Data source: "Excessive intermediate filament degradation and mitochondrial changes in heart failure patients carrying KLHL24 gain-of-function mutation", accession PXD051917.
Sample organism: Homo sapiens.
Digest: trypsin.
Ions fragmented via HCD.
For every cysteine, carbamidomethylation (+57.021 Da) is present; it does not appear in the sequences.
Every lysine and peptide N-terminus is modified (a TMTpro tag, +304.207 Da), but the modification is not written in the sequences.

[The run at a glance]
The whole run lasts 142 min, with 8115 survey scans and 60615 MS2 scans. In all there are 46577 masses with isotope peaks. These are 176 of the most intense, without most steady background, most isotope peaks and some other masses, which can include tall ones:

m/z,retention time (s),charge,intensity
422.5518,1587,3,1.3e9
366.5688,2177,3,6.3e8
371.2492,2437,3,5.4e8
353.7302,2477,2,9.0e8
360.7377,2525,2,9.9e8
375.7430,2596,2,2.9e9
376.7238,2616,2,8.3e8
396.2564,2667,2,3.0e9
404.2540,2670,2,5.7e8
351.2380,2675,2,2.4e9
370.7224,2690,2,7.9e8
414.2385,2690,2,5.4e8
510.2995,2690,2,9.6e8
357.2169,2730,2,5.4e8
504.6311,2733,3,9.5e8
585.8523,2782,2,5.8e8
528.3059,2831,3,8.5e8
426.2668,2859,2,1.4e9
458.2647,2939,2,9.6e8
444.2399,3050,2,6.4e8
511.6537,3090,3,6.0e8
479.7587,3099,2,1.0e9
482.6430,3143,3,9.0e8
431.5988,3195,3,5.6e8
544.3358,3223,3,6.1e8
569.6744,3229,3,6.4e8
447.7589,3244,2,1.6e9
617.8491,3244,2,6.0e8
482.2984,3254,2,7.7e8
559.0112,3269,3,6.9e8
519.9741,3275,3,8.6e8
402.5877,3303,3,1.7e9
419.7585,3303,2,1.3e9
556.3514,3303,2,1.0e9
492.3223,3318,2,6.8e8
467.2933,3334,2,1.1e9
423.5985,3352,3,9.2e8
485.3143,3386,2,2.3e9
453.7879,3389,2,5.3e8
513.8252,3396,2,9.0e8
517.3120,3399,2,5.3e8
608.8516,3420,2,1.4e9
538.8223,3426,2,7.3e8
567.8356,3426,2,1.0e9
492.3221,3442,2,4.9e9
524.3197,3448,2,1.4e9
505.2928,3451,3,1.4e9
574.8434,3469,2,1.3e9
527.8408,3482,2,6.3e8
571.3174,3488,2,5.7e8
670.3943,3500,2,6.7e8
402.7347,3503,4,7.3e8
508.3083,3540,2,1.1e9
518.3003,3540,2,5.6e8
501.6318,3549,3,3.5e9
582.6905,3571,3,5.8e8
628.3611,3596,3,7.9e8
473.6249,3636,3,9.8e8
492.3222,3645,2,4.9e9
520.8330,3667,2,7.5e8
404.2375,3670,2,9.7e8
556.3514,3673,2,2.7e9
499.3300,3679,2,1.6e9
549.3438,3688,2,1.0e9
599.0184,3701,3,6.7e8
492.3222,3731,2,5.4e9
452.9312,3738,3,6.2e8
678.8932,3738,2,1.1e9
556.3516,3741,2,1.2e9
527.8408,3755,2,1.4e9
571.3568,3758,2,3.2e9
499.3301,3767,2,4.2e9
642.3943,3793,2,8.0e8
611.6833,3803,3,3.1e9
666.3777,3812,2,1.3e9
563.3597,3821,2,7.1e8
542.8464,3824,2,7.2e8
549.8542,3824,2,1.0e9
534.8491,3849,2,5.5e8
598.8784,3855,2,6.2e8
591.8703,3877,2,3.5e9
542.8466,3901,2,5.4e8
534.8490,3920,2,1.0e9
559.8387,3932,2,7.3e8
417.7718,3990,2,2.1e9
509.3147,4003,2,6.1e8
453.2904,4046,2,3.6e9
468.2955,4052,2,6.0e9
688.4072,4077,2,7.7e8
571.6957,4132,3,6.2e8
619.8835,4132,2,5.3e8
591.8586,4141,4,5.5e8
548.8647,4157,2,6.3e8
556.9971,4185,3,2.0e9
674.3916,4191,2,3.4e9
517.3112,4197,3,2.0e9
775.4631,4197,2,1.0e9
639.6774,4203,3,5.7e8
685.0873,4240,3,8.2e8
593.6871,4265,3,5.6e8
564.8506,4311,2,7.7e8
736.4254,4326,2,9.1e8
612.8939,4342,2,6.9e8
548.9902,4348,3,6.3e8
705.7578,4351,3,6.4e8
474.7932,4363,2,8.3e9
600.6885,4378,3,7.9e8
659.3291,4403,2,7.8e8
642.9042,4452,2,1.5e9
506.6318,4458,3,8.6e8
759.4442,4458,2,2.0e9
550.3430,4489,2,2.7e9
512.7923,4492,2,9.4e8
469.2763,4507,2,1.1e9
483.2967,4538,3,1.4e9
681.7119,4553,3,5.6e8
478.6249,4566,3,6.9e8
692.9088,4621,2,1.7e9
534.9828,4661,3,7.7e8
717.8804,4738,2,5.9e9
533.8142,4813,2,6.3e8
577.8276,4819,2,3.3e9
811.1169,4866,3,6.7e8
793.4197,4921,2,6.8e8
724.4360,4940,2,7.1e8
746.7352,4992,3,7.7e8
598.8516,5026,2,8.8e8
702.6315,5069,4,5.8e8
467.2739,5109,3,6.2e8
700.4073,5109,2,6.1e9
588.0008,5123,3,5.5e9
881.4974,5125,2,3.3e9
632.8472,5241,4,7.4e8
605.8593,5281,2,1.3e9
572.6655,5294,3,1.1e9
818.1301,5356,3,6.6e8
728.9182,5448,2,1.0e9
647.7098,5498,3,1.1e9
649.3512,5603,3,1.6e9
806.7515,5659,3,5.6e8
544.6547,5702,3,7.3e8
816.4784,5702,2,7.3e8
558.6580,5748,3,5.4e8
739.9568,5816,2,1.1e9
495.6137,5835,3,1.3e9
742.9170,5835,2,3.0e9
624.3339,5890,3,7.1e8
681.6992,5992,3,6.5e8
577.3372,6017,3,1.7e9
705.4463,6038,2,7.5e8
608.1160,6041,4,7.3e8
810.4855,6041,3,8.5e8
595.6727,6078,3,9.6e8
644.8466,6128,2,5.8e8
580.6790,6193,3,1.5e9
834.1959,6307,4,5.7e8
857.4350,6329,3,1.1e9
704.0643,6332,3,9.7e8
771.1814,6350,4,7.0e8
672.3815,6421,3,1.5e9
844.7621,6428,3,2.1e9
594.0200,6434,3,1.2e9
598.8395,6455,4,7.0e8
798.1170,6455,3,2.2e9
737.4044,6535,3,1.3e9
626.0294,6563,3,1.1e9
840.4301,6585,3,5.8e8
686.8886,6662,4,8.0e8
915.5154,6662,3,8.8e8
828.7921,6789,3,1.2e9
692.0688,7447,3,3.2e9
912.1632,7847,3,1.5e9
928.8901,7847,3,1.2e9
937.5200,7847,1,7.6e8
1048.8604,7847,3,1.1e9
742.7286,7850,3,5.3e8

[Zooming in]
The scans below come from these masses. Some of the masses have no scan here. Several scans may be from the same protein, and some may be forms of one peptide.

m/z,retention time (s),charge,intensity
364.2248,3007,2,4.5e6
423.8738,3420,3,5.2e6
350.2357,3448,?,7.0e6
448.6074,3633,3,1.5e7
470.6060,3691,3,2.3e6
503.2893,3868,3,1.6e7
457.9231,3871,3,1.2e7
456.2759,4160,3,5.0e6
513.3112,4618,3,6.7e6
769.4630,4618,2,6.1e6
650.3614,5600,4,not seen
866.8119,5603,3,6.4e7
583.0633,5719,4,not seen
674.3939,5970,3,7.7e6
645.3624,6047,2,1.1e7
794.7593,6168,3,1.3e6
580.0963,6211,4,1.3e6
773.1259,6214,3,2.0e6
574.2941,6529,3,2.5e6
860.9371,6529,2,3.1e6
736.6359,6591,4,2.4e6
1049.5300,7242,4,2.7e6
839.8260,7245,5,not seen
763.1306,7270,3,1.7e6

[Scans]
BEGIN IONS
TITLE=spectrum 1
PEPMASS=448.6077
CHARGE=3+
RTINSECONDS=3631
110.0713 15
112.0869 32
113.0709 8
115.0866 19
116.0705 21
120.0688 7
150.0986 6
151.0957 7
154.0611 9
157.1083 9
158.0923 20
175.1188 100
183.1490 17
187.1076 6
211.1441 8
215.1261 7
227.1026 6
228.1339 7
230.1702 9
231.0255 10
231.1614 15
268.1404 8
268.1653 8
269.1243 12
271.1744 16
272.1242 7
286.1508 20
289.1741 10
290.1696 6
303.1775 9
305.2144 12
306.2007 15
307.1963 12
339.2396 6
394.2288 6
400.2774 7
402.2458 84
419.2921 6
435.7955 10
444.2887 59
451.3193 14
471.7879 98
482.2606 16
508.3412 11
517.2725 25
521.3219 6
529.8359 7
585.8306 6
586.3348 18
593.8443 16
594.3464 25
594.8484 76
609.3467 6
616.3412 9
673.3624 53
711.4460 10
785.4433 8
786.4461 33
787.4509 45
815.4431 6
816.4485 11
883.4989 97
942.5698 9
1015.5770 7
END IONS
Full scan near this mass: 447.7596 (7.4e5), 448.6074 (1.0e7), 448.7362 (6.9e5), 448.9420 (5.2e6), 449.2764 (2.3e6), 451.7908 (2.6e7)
Interpretation: RPLGVDVQR (high, 99%)
Explained peaks: 112.0869 (Imm-R-17), 157.1083 (y(1)-18), 158.0923 (y(1)-17), 175.1188 (y(1)), 183.1490 (internal-PL-28), 211.1441 (internal-PL), 228.1339 (internal-VQ), 231.1614 (b(1)^2), 268.1653 (internal-PLG), 271.1744 (b(2)-17^2), 272.1242 (internal-GVD), 286.1508 (y(2)-17), 303.1775 (y(2)), 305.2144 (intact tag), 402.2458 (y(3)), 471.7879 (b(6)^2), 482.2606 (internal-PLGVD), 517.2725 (y(4)), 521.3219 (b(7)^2), 616.3412 (y(5)), 673.3624 (y(6)), 711.4460 (b(4)-17), 786.4461 (y(7)), 883.4989 (y(8)), 942.5698 (b(6))

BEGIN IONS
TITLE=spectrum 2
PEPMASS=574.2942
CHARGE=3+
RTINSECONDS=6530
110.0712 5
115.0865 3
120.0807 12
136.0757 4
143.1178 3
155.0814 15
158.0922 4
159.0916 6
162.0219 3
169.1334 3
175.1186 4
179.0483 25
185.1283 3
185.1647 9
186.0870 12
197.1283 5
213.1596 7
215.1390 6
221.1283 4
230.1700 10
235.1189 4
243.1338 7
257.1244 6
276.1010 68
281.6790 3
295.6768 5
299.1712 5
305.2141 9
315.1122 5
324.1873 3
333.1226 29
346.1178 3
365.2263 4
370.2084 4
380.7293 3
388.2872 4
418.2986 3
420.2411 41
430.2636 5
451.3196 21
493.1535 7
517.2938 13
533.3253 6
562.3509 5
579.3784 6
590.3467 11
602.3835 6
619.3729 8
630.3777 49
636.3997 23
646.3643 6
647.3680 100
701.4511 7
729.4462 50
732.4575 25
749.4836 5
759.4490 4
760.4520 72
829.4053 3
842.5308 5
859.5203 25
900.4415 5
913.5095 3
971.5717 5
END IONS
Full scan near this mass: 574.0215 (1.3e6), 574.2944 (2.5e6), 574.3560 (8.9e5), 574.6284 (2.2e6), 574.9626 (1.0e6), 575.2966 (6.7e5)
Interpretation: DLGGIVLANACGPC (high, 99%)
Explained peaks: 155.0814 (internal-GP), 158.0922 (internal-AN-28), 179.0483 (y(1)), 185.1283 (internal-LA), 185.1647 (internal-IV-28), 186.0870 (internal-AN), 213.1596 (internal-IV), 257.1244 (internal-ANA), 276.1010 (y(2)), 299.1712 (internal-LAN), 305.2141 (intact tag), 315.1122 (y(3)-18), 333.1226 (y(3)), 346.1178 (internal-NAC), 370.2084 (internal-LANA), 420.2411 (b(1)), 493.1535 (y(4)), 533.3253 (b(2)), 562.3509 (a(3)), 590.3467 (b(3)), 619.3729 (a(4)), 647.3680 (b(4)), 732.4575 (a(5)), 760.4520 (b(5)), 859.5203 (b(6))

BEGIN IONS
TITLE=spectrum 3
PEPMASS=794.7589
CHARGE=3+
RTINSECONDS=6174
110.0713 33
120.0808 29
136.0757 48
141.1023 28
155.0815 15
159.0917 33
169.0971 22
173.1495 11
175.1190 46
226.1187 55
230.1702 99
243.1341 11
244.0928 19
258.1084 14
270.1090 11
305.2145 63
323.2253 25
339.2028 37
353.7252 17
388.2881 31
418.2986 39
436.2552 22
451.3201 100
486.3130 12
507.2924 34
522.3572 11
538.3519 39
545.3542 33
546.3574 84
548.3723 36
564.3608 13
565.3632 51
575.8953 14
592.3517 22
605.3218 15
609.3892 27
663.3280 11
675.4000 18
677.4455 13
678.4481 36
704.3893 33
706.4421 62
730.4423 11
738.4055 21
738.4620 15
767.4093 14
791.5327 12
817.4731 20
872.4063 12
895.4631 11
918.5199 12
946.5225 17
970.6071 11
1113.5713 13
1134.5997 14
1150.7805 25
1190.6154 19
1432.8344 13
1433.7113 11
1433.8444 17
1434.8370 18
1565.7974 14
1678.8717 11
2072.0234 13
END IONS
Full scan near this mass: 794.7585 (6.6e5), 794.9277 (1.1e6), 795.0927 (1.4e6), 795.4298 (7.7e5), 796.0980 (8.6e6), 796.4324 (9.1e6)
Interpretation: NEGVIEFVSYSDMKR (high, 99%)
Explained peaks: 120.0808 (Imm-F), 136.0757 (Imm-Y), 175.1190 (y(1)), 305.2145 (intact tag), 605.3218 (b(3)), 704.3893 (b(4)), 738.4620 (y(3)), 817.4731 (b(5)), 918.5199 (a(6)), 946.5225 (b(6)), 1190.6154 (y(7)), 1565.7974 (y(10)), 1678.8717 (y(11))

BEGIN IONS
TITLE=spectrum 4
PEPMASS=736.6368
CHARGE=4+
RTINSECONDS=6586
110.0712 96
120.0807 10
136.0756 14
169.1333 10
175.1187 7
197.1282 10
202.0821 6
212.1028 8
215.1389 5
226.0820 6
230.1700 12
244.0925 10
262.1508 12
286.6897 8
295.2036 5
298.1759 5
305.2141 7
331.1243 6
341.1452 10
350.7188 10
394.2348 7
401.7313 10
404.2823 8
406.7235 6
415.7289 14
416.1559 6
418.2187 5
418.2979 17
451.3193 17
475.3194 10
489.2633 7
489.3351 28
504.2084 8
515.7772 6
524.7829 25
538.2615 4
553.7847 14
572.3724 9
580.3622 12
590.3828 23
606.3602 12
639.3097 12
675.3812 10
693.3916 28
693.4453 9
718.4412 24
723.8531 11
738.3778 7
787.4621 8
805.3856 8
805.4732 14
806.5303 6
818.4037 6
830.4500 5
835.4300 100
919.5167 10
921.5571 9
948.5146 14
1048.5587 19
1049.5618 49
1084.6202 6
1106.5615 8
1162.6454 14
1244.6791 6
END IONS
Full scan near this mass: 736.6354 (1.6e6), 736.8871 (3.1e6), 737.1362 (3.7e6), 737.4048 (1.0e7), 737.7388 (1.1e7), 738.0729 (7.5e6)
Interpretation: VAMSHFEPNEYIHYDLLEK (high, 99%)
Explained peaks: 110.0712 (Imm-H), 120.0807 (Imm-F), 136.0756 (Imm-Y), 305.2141 (intact tag), 341.1452 (internal-EPN), 404.2823 (b(1)), 406.7235 (b(5)-18^2), 415.7289 (b(5)^2), 416.1559 (internal-HYD), 451.3193 (y(1)), 475.3194 (b(2)), 489.2633 (b(6)^2), 504.2084 (internal-PNEY), 553.7847 (b(7)^2), 580.3622 (y(2)), 606.3602 (b(3)), 675.3812 (b(4)-18), 693.3916 (b(4)), 693.4453 (y(3)), 723.8531 (b(10)^2), 805.3856 (b(11)^2), 806.5303 (y(4)), 830.4500 (b(5)), 921.5571 (y(5)), 1084.6202 (y(6)), 1106.5615 (b(7))
Further peaks fit a co-eluting peptide: LATQSNEITIPVTFESR, charge 3, m/z 737.40; its peaks: 175.1187 (y(1)), 262.1508 (y(2)), 489.3351 (b(2)), 538.2615 (y(4)), 590.3828 (b(3)), 639.3097 (y(5)), 718.4412 (b(4)), 738.3778 (y(6)), 805.4732 (b(5)), 835.4300 (y(7)), 919.5167 (b(6)), 948.5146 (y(8)), 1048.5587 (b(7)), 1049.5618 (y(9)), 1162.6454 (y(10))

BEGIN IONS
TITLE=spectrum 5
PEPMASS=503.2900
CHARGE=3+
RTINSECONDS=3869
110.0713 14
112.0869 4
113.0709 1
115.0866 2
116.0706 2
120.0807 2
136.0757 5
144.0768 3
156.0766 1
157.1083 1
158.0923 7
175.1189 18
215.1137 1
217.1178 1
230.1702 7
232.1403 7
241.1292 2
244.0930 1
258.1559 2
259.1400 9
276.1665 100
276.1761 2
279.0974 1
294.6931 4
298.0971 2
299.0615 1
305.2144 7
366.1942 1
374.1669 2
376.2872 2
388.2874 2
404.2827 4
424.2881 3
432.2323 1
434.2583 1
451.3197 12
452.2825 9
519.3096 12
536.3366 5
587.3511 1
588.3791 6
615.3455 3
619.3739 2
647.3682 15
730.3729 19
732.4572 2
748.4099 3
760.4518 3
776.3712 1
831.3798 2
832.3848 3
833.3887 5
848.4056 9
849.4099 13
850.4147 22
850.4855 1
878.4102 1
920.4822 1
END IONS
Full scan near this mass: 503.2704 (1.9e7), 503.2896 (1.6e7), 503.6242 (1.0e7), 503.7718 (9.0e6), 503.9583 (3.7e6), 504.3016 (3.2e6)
Interpretation: VDQICHK (high, 99%)
Explained peaks: 110.0713 (Imm-H), 294.6931 (y(2)^2), 305.2144 (intact tag), 366.1942 (y(3)-17^2), 376.2872 (a(1)), 404.2827 (b(1)), 451.3197 (y(1)), 519.3096 (b(2)), 588.3791 (y(2)), 619.3739 (a(3)), 647.3682 (b(3)), 732.4572 (a(4)), 748.4099 (y(3)), 760.4518 (b(4)), 920.4822 (b(5))

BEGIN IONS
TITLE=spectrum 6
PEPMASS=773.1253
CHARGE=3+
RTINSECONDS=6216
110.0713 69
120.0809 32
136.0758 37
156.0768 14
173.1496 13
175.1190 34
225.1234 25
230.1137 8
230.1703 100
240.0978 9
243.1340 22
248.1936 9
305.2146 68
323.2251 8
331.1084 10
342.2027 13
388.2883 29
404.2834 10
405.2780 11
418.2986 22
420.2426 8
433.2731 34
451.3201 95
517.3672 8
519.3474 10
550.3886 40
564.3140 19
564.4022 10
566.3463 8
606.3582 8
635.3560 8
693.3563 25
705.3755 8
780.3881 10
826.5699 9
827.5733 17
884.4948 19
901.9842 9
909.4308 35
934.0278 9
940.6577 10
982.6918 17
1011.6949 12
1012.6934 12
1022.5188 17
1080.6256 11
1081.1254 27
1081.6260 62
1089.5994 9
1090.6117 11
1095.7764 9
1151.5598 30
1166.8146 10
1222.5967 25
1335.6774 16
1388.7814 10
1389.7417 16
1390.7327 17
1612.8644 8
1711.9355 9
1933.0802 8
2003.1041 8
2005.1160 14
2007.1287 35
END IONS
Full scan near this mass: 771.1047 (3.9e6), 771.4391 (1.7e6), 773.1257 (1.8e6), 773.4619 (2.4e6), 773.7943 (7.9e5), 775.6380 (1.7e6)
Interpretation: QMESELEALKVK (high, 99%)
Explained peaks: 305.2146 (intact tag), 405.2780 (a(1)), 433.2731 (b(1)), 451.3201 (y(1)), 550.3886 (y(2)), 564.3140 (b(2)), 693.3563 (b(3)), 780.3881 (b(4)), 884.4948 (b(10)^2), 909.4308 (b(5)), 934.0278 (b(11)^2), 982.6918 (y(3)), 1022.5188 (b(6)), 1095.7764 (y(4)), 1151.5598 (b(7)), 1166.8146 (y(5)), 1222.5967 (b(8)), 1335.6774 (b(9))

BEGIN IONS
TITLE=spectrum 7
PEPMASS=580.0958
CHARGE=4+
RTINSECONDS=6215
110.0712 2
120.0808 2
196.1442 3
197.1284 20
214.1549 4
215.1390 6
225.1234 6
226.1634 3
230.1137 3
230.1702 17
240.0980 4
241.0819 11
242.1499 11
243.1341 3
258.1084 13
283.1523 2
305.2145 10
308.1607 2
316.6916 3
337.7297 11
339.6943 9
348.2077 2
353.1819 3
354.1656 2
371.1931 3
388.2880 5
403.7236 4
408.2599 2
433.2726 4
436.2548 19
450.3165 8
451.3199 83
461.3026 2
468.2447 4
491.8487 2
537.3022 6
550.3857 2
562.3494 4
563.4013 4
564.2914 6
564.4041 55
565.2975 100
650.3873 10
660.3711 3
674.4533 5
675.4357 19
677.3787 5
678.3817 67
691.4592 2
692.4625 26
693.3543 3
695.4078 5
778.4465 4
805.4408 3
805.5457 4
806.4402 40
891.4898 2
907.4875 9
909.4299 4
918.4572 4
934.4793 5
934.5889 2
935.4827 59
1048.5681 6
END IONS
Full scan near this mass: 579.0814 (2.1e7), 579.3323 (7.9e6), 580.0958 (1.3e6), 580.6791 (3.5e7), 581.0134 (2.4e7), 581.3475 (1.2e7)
The same neutral mass as scan 6, in a different charge state and at about the same time. Shared peaks include that scan's b(1), b(3), b(5), y(1) and y(2).
Interpretation: QMESELEALKVK (fairly high, 90%)
Explained peaks: 226.1634 (y(1)^2), 305.2145 (intact tag), 433.2726 (b(1)), 451.3199 (y(1)), 491.8487 (y(3)^2), 550.3857 (y(2)), 693.3543 (b(3)), 909.4299 (b(5))
Further peaks fit a co-eluting peptide: MELQEIQLK, charge 3, m/z 580.68; its peaks: 564.4041 (y(2)), 565.2975 (b(2)), 678.3817 (b(3)), 692.4625 (y(3)), 805.5457 (y(4)), 806.4402 (b(4)), 934.5889 (y(5)), 935.4827 (b(5)), 1048.5681 (b(6))

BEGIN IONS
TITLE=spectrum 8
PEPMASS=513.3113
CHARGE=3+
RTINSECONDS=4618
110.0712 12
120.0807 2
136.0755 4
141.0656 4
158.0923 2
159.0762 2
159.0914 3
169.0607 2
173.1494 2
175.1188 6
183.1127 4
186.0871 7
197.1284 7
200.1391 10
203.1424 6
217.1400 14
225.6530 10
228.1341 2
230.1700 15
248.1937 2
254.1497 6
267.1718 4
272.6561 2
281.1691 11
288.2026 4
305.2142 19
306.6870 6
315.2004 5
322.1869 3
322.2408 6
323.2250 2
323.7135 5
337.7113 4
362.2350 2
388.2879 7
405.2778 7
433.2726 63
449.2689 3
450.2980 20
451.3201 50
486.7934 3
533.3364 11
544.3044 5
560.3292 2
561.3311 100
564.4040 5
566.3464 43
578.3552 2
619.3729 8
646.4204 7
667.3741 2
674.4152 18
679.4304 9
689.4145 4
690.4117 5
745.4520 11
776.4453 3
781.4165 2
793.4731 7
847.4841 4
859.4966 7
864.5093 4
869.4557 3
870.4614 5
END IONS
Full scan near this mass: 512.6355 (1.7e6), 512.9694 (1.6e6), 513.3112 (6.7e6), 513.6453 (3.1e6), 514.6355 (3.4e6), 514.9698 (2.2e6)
Interpretation: QQIANLDK (high, 99%)
Explained peaks: 158.0923 (internal-AN-28), 186.0871 (internal-AN), 200.1391 (internal-NL-28), 228.1341 (internal-NL), 305.2142 (intact tag), 405.2778 (a(1)), 433.2726 (b(1)), 451.3201 (y(1)), 533.3364 (a(2)), 544.3044 (b(2)-17), 561.3311 (b(2)), 566.3464 (y(2)), 646.4204 (a(3)), 674.4152 (b(3)), 679.4304 (y(3)), 745.4520 (b(4)), 776.4453 (y(4)-17), 793.4731 (y(4)), 847.4841 (y(5)-17), 859.4966 (b(5)), 864.5093 (y(5))

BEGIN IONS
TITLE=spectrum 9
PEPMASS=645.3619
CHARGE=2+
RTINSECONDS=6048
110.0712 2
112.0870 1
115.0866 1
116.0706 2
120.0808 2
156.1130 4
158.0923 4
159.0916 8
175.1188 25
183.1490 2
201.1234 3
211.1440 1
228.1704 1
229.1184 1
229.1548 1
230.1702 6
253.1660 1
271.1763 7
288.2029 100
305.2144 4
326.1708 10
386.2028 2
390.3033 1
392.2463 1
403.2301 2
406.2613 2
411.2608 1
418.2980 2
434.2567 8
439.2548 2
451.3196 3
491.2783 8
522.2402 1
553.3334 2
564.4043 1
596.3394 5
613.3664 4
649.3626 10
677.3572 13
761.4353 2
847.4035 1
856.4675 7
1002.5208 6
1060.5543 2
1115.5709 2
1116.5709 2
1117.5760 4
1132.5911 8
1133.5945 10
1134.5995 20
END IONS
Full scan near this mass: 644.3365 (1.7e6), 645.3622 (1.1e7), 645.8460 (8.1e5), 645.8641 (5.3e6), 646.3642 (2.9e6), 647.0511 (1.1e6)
Interpretation: EGWPLDIR (high, 99%)
Explained peaks: 112.0870 (Imm-R-17), 158.0923 (y(1)-17), 159.0916 (Imm-W), 175.1188 (y(1)), 183.1490 (internal-PL-28), 201.1234 (internal-LD-28), 211.1440 (internal-PL), 229.1184 (internal-LD), 271.1763 (y(2)-17), 288.2029 (y(2)), 305.2144 (intact tag), 326.1708 (internal-PLD), 386.2028 (y(3)-17), 403.2301 (y(3)), 406.2613 (a(1)), 434.2567 (b(1)), 439.2548 (internal-PLDI), 491.2783 (b(2)), 596.3394 (y(5)-17), 613.3664 (y(5)), 649.3626 (a(3)), 677.3572 (b(3)), 856.4675 (y(7)), 1002.5208 (b(6))

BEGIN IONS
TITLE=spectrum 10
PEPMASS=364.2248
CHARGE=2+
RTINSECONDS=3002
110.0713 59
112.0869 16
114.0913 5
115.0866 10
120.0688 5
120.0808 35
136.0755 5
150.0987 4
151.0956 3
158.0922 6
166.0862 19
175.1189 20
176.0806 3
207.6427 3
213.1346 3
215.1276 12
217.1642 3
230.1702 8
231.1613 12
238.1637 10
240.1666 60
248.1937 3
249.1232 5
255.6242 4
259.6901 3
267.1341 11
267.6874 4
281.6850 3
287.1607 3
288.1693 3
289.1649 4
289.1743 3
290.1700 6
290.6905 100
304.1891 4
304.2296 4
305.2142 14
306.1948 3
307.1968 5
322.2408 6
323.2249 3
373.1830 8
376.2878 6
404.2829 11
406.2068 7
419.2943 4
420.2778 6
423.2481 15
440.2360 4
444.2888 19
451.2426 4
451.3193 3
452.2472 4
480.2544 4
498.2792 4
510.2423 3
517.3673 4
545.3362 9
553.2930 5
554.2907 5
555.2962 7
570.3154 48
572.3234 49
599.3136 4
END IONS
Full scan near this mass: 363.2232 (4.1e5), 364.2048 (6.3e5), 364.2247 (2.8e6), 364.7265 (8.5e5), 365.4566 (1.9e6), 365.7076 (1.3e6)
Interpretation: no peptide assigned

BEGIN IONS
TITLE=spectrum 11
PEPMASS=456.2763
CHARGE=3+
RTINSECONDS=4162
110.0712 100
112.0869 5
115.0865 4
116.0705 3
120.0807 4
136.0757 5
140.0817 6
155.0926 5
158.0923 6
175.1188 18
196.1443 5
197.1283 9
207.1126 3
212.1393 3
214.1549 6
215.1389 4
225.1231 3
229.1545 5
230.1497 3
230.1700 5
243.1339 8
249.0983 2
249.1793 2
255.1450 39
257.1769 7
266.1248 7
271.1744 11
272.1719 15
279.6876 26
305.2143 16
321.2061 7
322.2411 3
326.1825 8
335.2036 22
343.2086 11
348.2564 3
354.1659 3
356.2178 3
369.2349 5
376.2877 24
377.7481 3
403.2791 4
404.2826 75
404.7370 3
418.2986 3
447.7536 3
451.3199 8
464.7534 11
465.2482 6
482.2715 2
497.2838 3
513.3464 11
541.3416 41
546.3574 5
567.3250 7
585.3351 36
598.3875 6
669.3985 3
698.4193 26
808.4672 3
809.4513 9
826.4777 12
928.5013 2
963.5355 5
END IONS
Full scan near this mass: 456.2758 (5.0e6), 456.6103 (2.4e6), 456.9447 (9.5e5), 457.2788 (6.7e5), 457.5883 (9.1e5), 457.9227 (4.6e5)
Interpretation: VHQIELAPR (high, 99%)
Explained peaks: 110.0712 (Imm-H), 112.0869 (Imm-R-17), 158.0923 (y(1)-17), 175.1188 (y(1)), 215.1389 (internal-IE-28), 225.1231 (internal-IE-18), 243.1339 (internal-IE), 255.1450 (y(2)-17), 266.1248 (internal-HQ), 271.1744 (b(2)^2), 272.1719 (y(2)), 305.2143 (intact tag), 326.1825 (y(3)-17), 335.2036 (b(3)^2), 343.2086 (y(3)), 356.2178 (internal-IEL), 376.2877 (a(1)), 404.2826 (b(1)), 404.7370 (y(7)-18^2), 447.7536 (b(5)-17^2), 482.2715 (y(8)^2), 513.3464 (a(2)), 541.3416 (b(2)), 567.3250 (y(5)-18), 585.3351 (y(5)), 669.3985 (b(3)), 698.4193 (y(6)), 808.4672 (y(7)-18), 809.4513 (y(7)-17), 826.4777 (y(7)), 963.5355 (y(8))

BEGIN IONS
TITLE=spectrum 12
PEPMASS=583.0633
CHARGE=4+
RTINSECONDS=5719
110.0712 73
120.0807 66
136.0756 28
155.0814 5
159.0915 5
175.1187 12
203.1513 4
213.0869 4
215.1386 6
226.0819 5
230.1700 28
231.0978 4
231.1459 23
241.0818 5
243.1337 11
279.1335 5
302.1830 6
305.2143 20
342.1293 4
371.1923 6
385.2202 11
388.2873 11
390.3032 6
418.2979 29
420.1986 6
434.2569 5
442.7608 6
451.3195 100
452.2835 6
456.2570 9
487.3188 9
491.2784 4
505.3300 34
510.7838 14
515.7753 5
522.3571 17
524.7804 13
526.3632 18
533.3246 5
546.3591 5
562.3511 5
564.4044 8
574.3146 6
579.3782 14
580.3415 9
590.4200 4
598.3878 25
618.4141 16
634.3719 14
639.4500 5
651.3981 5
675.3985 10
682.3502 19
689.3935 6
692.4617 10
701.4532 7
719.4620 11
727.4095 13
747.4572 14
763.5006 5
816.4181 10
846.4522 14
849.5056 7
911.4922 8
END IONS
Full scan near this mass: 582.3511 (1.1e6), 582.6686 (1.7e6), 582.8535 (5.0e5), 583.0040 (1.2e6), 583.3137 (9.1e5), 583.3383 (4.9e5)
Interpretation: FQFPSHVTDVSEEAK (high, 99%)
Explained peaks: 110.0712 (Imm-H), 120.0807 (Imm-F), 305.2143 (intact tag), 451.3195 (y(1)), 452.2835 (b(1)), 505.3300 (y(2)-17), 515.7753 (b(6)-18^2), 522.3571 (y(2)), 524.7804 (b(6)^2), 574.3146 (b(7)^2), 580.3415 (b(2)), 634.3719 (y(3)-17), 651.3981 (y(3)), 682.3502 (b(9)^2), 727.4095 (b(3)), 911.4922 (b(5))

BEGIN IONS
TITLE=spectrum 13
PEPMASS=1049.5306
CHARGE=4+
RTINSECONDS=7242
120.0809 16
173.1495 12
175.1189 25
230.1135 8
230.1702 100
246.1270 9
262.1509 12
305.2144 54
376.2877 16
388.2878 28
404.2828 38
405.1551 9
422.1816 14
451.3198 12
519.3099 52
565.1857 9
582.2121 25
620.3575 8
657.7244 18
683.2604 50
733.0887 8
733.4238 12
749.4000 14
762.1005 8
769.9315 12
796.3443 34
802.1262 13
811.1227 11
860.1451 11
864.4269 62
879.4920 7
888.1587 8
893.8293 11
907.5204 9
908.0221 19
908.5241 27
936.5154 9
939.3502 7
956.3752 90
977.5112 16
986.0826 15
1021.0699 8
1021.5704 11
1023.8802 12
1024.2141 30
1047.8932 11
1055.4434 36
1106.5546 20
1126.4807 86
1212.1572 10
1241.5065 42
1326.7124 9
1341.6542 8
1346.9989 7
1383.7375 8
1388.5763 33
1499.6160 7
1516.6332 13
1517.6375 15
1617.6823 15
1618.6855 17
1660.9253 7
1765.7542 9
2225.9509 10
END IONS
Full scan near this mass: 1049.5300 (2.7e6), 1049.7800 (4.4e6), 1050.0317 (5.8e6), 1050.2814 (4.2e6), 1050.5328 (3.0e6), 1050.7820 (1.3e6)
Interpretation: VDTEDIEKKPESFFTQFDAVCLTCCSR (high, 99%)
Explained peaks: 120.0809 (Imm-F), 175.1189 (y(1)), 230.1135 (internal-TQ), 262.1509 (y(2)), 305.2144 (intact tag), 376.2877 (a(1)), 404.2828 (b(1)), 405.1551 (y(3)-17), 422.1816 (y(3)), 519.3099 (b(2)), 565.1857 (y(4)-17), 582.2121 (y(4)), 620.3575 (b(3)), 657.7244 (b(9)^3), 683.2604 (y(5)), 733.0887 (b(11)^3), 733.4238 (b(11)^3 isotope), 749.4000 (b(4)), 762.1005 (b(12)^3), 769.9315 (b(8)^2), 796.3443 (y(6)), 811.1227 (b(13)^3), 860.1451 (b(14)^3), 864.4269 (b(5)), 893.8293 (b(15)^3), 936.5154 (b(16)^3), 939.3502 (y(7)-17), 956.3752 (y(7)), 977.5112 (b(6)), 986.0826 (b(9)^2), 1023.8802 (b(18)^3), 1024.2141 (b(18)^3 isotope), 1055.4434 (y(8)), 1106.5546 (b(7)), 1126.4807 (y(9)), 1241.5065 (y(10)), 1388.5763 (y(11)), 1499.6160 (y(12)-17), 1516.6332 (y(12)), 1517.6375 (y(12) isotope), 1617.6823 (y(13)), 1618.6855 (y(13) isotope)

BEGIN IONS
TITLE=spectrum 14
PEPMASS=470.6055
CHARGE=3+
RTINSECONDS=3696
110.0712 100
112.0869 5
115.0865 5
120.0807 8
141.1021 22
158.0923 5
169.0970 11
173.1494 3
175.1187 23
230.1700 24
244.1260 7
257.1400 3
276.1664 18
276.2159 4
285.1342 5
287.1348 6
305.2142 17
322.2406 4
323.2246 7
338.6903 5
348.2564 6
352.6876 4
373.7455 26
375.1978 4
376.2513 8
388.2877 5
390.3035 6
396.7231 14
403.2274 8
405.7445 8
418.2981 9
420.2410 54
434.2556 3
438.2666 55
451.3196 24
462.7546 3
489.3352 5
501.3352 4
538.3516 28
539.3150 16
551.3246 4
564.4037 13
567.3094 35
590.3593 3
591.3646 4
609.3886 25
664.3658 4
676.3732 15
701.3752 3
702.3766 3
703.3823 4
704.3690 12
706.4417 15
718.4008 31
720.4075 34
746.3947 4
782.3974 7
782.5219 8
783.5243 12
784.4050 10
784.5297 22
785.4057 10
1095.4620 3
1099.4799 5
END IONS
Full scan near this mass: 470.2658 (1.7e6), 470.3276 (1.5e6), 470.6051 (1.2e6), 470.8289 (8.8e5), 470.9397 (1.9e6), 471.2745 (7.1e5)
Interpretation: DFHPASK (high, 99%)
Explained peaks: 110.0712 (Imm-H), 120.0807 (Imm-F), 305.2142 (intact tag), 352.6876 (b(3)^2), 420.2410 (b(1)), 451.3196 (y(1)), 538.3516 (y(2)), 539.3150 (a(2)), 567.3094 (b(2)), 609.3886 (y(3)), 676.3732 (a(3)), 704.3690 (b(3)), 706.4417 (y(4))

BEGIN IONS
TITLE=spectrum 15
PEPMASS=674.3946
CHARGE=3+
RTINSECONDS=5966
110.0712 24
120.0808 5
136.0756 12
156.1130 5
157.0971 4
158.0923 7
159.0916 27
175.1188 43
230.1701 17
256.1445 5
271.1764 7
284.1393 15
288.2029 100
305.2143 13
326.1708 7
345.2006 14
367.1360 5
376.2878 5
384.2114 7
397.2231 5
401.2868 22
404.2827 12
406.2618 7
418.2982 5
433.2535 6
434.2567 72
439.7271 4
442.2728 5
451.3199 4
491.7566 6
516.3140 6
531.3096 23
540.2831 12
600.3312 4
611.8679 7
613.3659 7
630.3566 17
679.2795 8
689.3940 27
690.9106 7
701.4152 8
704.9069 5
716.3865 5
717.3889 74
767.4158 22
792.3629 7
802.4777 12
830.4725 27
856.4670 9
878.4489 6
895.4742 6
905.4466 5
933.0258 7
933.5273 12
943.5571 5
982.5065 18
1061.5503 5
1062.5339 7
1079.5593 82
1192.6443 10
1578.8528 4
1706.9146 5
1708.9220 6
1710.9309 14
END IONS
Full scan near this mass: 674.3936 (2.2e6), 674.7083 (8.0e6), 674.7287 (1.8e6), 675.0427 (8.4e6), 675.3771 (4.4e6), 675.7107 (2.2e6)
Compared with scan 9, this peptide measures about 731.45 Da heavier. Shared peaks include scan 9's y(1), y(2), y(5) and y(7).
Interpretation: VAEKEGWPLDIR (high, 99%)
Explained peaks: 158.0923 (y(1)-17), 159.0916 (Imm-W), 175.1188 (y(1)), 271.1764 (y(2)-17), 288.2029 (y(2)), 305.2143 (intact tag), 326.1708 (internal-PLD), 376.2878 (a(1)), 397.2231 (internal-WPL), 404.2827 (b(1)), 516.3140 (y(4)), 611.8679 (b(6)^2), 613.3659 (y(5)), 704.9069 (b(7)^2), 856.4670 (y(7))
Further peaks fit a co-eluting peptide: EPWLLPSQHNDIIR, charge 3, m/z 674.71; its peaks: 401.2868 (y(3)), 531.3096 (b(2)), 630.3566 (y(5)), 717.3889 (b(3)), 767.4158 (y(6)), 830.4725 (b(4)), 895.4742 (y(7)), 943.5571 (b(5)), 982.5065 (y(8)), 1079.5593 (y(9)), 1192.6443 (y(10))

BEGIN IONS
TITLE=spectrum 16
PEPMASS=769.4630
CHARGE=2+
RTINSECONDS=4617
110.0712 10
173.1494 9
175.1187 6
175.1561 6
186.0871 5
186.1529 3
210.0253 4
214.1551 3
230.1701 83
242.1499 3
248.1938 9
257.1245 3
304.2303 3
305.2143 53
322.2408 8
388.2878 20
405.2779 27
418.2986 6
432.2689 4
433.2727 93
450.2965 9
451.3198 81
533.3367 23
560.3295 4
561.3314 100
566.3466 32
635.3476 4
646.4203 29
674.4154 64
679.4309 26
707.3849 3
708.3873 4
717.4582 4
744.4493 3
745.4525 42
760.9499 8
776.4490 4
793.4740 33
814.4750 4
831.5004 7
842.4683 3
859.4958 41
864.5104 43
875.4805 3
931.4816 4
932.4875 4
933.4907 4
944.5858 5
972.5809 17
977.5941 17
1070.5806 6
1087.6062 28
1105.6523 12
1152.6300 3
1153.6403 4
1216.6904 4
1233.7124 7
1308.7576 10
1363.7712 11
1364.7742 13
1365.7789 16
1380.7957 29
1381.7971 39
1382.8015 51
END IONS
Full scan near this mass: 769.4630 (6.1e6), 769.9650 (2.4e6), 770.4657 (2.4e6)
The same neutral mass as scan 8, in a different charge state and at about the same time. Shared peaks include that scan's b(3), b(4), b(5), y(1), y(2), y(3), y(4) and y(5).
Interpretation: QQIANLDK (high, 99%)
Explained peaks: 186.0871 (internal-AN), 214.1551 (internal-QI-28), 242.1499 (internal-QI), 305.2143 (intact tag), 405.2779 (a(1)), 433.2727 (b(1)), 451.3198 (y(1)), 533.3367 (a(2)), 561.3314 (b(2)), 566.3466 (y(2)), 646.4203 (a(3)), 674.4154 (b(3)), 679.4309 (y(3)), 717.4582 (a(4)), 745.4525 (b(4)), 760.9499 (p-17^2), 776.4490 (y(4)-17), 793.4740 (y(4)), 831.5004 (a(5)), 842.4683 (b(5)-17), 859.4958 (b(5)), 864.5104 (y(5)), 944.5858 (a(6)), 972.5809 (b(6)), 977.5941 (y(6)), 1070.5806 (b(7)-17), 1087.6062 (b(7)), 1105.6523 (y(7))

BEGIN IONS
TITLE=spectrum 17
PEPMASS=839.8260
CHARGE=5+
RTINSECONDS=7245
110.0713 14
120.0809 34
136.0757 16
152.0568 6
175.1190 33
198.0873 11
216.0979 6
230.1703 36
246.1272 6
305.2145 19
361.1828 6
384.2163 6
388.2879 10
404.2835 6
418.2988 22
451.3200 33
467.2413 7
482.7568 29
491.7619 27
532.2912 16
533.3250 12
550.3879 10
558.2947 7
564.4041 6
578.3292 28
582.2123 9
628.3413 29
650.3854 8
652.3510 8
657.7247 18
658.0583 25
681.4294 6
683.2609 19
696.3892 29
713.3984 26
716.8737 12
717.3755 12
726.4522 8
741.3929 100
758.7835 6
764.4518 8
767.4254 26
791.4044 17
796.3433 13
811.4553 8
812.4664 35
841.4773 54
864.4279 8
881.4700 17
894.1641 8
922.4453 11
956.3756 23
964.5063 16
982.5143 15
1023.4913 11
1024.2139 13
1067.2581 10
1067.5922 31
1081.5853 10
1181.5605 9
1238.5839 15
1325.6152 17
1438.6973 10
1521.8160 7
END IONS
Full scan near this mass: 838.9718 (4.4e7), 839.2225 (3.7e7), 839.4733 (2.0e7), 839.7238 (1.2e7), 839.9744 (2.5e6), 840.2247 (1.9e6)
Same neutral mass as scan 13, in a different charge state and at about the same time. Recurring here: that scan's b(1), b(5), b(9)^3, y(1), y(4), y(5), y(6) and y(7).
Interpretation: VDTEDIEKKPESFFTQFDAVCLTCCSR (fairly high, 90%)
Explained peaks: 120.0809 (Imm-F), 175.1190 (y(1)), 305.2145 (intact tag), 404.2835 (b(1)), 582.2123 (y(4)), 657.7247 (b(9)^3), 658.0583 (b(9)^3 isotope), 683.2609 (y(5)), 796.3433 (y(6)), 864.4279 (b(5)), 956.3756 (y(7))

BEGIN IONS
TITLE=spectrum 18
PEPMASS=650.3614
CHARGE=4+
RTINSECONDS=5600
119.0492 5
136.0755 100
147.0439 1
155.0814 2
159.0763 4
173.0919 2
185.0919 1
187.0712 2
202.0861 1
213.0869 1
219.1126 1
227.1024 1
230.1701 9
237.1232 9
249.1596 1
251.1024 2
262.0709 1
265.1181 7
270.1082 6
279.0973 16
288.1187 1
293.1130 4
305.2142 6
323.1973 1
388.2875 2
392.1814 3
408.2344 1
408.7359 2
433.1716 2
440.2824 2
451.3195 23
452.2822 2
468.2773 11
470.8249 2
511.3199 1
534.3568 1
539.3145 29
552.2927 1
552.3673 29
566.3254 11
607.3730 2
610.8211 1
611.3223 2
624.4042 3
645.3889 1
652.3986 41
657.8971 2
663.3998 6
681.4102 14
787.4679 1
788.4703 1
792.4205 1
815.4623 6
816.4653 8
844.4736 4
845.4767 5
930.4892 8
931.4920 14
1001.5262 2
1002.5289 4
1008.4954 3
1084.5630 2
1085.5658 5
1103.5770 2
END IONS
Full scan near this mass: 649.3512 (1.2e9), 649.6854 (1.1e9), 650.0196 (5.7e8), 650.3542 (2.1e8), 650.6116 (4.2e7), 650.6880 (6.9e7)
Interpretation: FNPETDYLTGTDGKK (high, 99%)
Explained peaks: 136.0755 (Imm-Y), 305.2142 (intact tag), 392.1814 (internal-DYL), 451.3195 (y(1)), 452.2822 (b(1)), 470.8249 (y(3)^2), 566.3254 (b(2)), 607.3730 (y(6)^2), 657.8971 (y(7)^2), 792.4205 (b(4)), 844.4736 (y(10)-18^2), 1008.4954 (b(6))
Further peaks fit a co-eluting peptide: YALYDATYETK, charge 3, m/z 649.35; its peaks: 539.3145 (b(2)), 552.3673 (y(2)), 652.3986 (b(3)), 681.4102 (y(3)), 815.4623 (b(4)), 930.4892 (b(5)), 1001.5262 (b(6))

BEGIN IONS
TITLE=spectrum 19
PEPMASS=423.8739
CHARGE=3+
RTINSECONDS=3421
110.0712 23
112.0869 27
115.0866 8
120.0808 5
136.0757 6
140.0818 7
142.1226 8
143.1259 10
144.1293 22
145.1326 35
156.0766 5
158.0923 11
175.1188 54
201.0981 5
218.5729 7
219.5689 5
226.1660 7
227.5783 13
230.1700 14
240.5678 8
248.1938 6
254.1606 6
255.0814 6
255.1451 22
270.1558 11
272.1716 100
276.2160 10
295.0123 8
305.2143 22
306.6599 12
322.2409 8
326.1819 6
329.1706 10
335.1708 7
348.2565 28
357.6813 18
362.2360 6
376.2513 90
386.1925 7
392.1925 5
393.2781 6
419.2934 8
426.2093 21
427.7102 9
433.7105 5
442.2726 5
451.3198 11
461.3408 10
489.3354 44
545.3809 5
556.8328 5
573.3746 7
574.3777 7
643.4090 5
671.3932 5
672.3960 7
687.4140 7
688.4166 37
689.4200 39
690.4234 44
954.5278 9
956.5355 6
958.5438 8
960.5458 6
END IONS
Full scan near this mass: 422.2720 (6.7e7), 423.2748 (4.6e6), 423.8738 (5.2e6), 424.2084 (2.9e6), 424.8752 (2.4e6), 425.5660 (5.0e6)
Interpretation: no peptide assigned

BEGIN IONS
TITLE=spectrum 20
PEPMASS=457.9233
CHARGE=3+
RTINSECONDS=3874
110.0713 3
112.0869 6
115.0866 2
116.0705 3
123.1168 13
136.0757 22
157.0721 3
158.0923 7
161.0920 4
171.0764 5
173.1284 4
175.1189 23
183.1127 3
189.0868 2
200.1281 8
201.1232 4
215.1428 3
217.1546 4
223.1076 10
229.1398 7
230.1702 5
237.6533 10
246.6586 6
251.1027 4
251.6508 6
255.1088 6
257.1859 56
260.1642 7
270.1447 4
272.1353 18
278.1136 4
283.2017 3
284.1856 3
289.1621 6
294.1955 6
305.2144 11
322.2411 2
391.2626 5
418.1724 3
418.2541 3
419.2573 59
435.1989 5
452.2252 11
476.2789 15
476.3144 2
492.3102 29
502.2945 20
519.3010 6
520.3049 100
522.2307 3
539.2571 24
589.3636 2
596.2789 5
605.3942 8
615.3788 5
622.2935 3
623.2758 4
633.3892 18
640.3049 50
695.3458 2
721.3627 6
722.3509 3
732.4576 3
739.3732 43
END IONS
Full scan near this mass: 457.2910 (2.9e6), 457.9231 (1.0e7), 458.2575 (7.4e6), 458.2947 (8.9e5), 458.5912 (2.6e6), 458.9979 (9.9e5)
Interpretation: NTIVTSYNR (high, 99%)
Explained peaks: 112.0869 (Imm-R-17), 136.0757 (Imm-Y), 158.0923 (y(1)-17), 161.0920 (internal-TS-28), 171.0764 (internal-TS-18), 173.1284 (internal-VT-28), 175.1189 (y(1)), 183.1127 (internal-VT-18), 189.0868 (internal-TS), 201.1232 (internal-VT), 223.1076 (internal-SY-28), 251.1027 (internal-SY), 272.1353 (y(2)-17), 278.1136 (internal-YN), 289.1621 (y(2)), 305.2144 (intact tag), 391.2626 (a(1)), 419.2573 (b(1)), 435.1989 (y(3)-17), 452.2252 (y(3)), 492.3102 (a(2)), 502.2945 (b(2)-18), 520.3049 (b(2)), 522.2307 (y(4)-17), 539.2571 (y(4)), 605.3942 (a(3)), 615.3788 (b(3)-18), 622.2935 (y(5)-18), 623.2758 (y(5)-17), 633.3892 (b(3)), 640.3049 (y(5)), 721.3627 (y(6)-18), 722.3509 (y(6)-17), 732.4576 (b(4)), 739.3732 (y(6))

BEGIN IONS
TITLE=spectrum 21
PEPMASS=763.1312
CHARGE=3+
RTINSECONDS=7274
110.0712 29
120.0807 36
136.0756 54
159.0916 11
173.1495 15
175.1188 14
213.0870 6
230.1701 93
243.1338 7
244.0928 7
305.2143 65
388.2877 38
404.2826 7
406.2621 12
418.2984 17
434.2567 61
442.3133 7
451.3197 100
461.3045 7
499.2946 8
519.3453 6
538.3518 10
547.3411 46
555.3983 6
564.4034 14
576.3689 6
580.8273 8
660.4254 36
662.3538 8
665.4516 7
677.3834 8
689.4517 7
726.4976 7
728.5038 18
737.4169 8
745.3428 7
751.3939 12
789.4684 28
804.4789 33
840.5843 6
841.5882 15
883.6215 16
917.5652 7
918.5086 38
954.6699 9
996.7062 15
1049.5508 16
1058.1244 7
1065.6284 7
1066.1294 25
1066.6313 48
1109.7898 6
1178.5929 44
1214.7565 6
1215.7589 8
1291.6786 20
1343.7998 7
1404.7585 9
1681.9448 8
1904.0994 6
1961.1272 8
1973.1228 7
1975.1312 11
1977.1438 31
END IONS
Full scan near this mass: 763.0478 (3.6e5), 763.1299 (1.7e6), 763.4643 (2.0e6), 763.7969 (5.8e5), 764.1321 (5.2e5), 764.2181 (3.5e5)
Interpretation: ELLEEMEILKK (high, 99%)
Explained peaks: 305.2143 (intact tag), 406.2621 (a(1)), 434.2567 (b(1)), 442.3133 (y(2)^2), 451.3197 (y(1)), 519.3453 (a(2)), 547.3411 (b(2)), 555.3983 (y(4)^2), 660.4254 (b(3)), 789.4684 (b(4)), 883.6215 (y(2)), 918.5086 (b(5)), 996.7062 (y(3)), 1049.5508 (b(6)), 1109.7898 (y(4)), 1178.5929 (b(7)), 1291.6786 (b(8)), 1404.7585 (b(9))
Further peaks fit a co-eluting peptide: LGLTDINEAYVETLK, charge 3, m/z 763.11; its peaks: 564.4034 (y(2)), 665.4516 (y(3)), 689.4517 (b(4)), 804.4789 (b(5)), 917.5652 (b(6))

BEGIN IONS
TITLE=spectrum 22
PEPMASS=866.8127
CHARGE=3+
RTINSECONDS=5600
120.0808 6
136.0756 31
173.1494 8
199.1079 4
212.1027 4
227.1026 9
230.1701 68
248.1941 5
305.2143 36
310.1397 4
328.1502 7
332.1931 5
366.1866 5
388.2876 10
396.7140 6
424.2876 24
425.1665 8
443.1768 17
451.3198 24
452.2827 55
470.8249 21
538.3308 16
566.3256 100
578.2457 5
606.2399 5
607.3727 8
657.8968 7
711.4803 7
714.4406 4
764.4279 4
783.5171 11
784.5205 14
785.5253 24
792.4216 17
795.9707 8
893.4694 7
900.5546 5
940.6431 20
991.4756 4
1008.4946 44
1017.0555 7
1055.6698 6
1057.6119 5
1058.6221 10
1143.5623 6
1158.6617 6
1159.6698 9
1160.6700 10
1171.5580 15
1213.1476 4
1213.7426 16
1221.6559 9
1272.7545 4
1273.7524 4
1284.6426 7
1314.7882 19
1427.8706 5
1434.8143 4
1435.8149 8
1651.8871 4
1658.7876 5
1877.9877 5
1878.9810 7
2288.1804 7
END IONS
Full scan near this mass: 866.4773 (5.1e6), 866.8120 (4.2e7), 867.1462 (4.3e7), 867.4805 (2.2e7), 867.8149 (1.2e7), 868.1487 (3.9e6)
Same neutral mass as scan 18, at another charge and at about the same time. The peaks in common include that scan's b(1), b(2), b(4), b(6), y(1), y(3)^2, y(6)^2 and y(7)^2.
Interpretation: FNPETDYLTGTDGKK (high, 99%)
Explained peaks: 120.0808 (Imm-F), 136.0756 (Imm-Y), 199.1079 (internal-PE-28), 212.1027 (internal-NP), 227.1026 (internal-PE), 305.2143 (intact tag), 310.1397 (internal-PET-18), 328.1502 (internal-PET), 424.2876 (a(1)), 443.1768 (internal-PETD), 451.3198 (y(1)), 452.2827 (b(1)), 470.8249 (y(3)^2), 538.3308 (a(2)), 566.3256 (b(2)), 606.2399 (internal-PETDY), 607.3727 (y(6)^2), 657.8968 (y(7)^2), 714.4406 (y(8)^2), 764.4279 (a(4)), 792.4216 (b(4)), 795.9707 (y(9)^2), 893.4694 (b(5)), 940.6431 (y(3)), 991.4756 (b(6)-17), 1008.4946 (b(6)), 1017.0555 (y(13)^2), 1055.6698 (y(4)), 1143.5623 (a(7)), 1171.5580 (b(7)), 1213.7426 (y(6)), 1284.6426 (b(8)), 1314.7882 (y(7)), 1427.8706 (y(8)), 1658.7876 (b(12))

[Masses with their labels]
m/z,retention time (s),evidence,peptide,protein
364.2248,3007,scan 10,not assigned,-
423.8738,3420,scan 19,not assigned,-
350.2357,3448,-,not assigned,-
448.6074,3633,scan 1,RPLGVDVQR,CDC42BPB
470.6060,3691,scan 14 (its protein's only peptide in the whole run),DFHPASK,CIR1 (rests on one peptide)
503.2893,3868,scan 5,VDQICHK,SAE1
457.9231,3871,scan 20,NTIVTSYNR,ACO2
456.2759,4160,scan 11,VHQIELAPR,CDC42BPB
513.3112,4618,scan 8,QQIANLDK,USP39
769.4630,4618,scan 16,QQIANLDK,USP39
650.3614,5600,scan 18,FNPETDYLTGTDGKK,ACO2
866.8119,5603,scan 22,FNPETDYLTGTDGKK,ACO2
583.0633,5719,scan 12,FQFPSHVTDVSEEAK,CDC42BPB
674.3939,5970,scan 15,VAEKEGWPLDIR,ACO2
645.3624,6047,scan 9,EGWPLDIR,ACO2
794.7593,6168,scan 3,NEGVIEFVSYSDMKR,SRSF4
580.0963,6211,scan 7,QMESELEALKVK,CDC42BPB
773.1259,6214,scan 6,QMESELEALKVK,CDC42BPB
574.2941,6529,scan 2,DLGGIVLANACGPC,ACO2
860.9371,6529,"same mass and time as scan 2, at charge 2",DLGGIVLANACGPC,ACO2
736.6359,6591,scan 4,VAMSHFEPNEYIHYDLLEK,ACO2
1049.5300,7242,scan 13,VDTEDIEKKPESFFTQFDAVCLTCCSR,SAE1
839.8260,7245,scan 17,VDTEDIEKKPESFFTQFDAVCLTCCSR,SAE1
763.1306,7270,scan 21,ELLEEMEILKK,CDC42BPB

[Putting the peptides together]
- Scans 1, 6, 7, 11, 12 and 21: 5 peptides of Serine/threonine-protein kinase MRCK beta (CDC42BPB, Q9Y5S2). These scans cover residues 300-314, 656-667, 920-930, 1084-1092 and 1281-1289 of its 1711 residues.
- Scans 2, 4, 9, 15, 18, 20 and 22: 6 peptides of Aconitate hydratase, mitochondrial (ACO2, Q99798). These scans cover residues 32-50, 367-378, 438-451, 466-474 and 507-521 of its 780 residues.
- Scans 5, 13 and 17: 2 peptides of SUMO-activating enzyme subunit 1 (SAE1, Q9UBE0). These scans cover residues 110-136 and 142-148 of its 346 residues.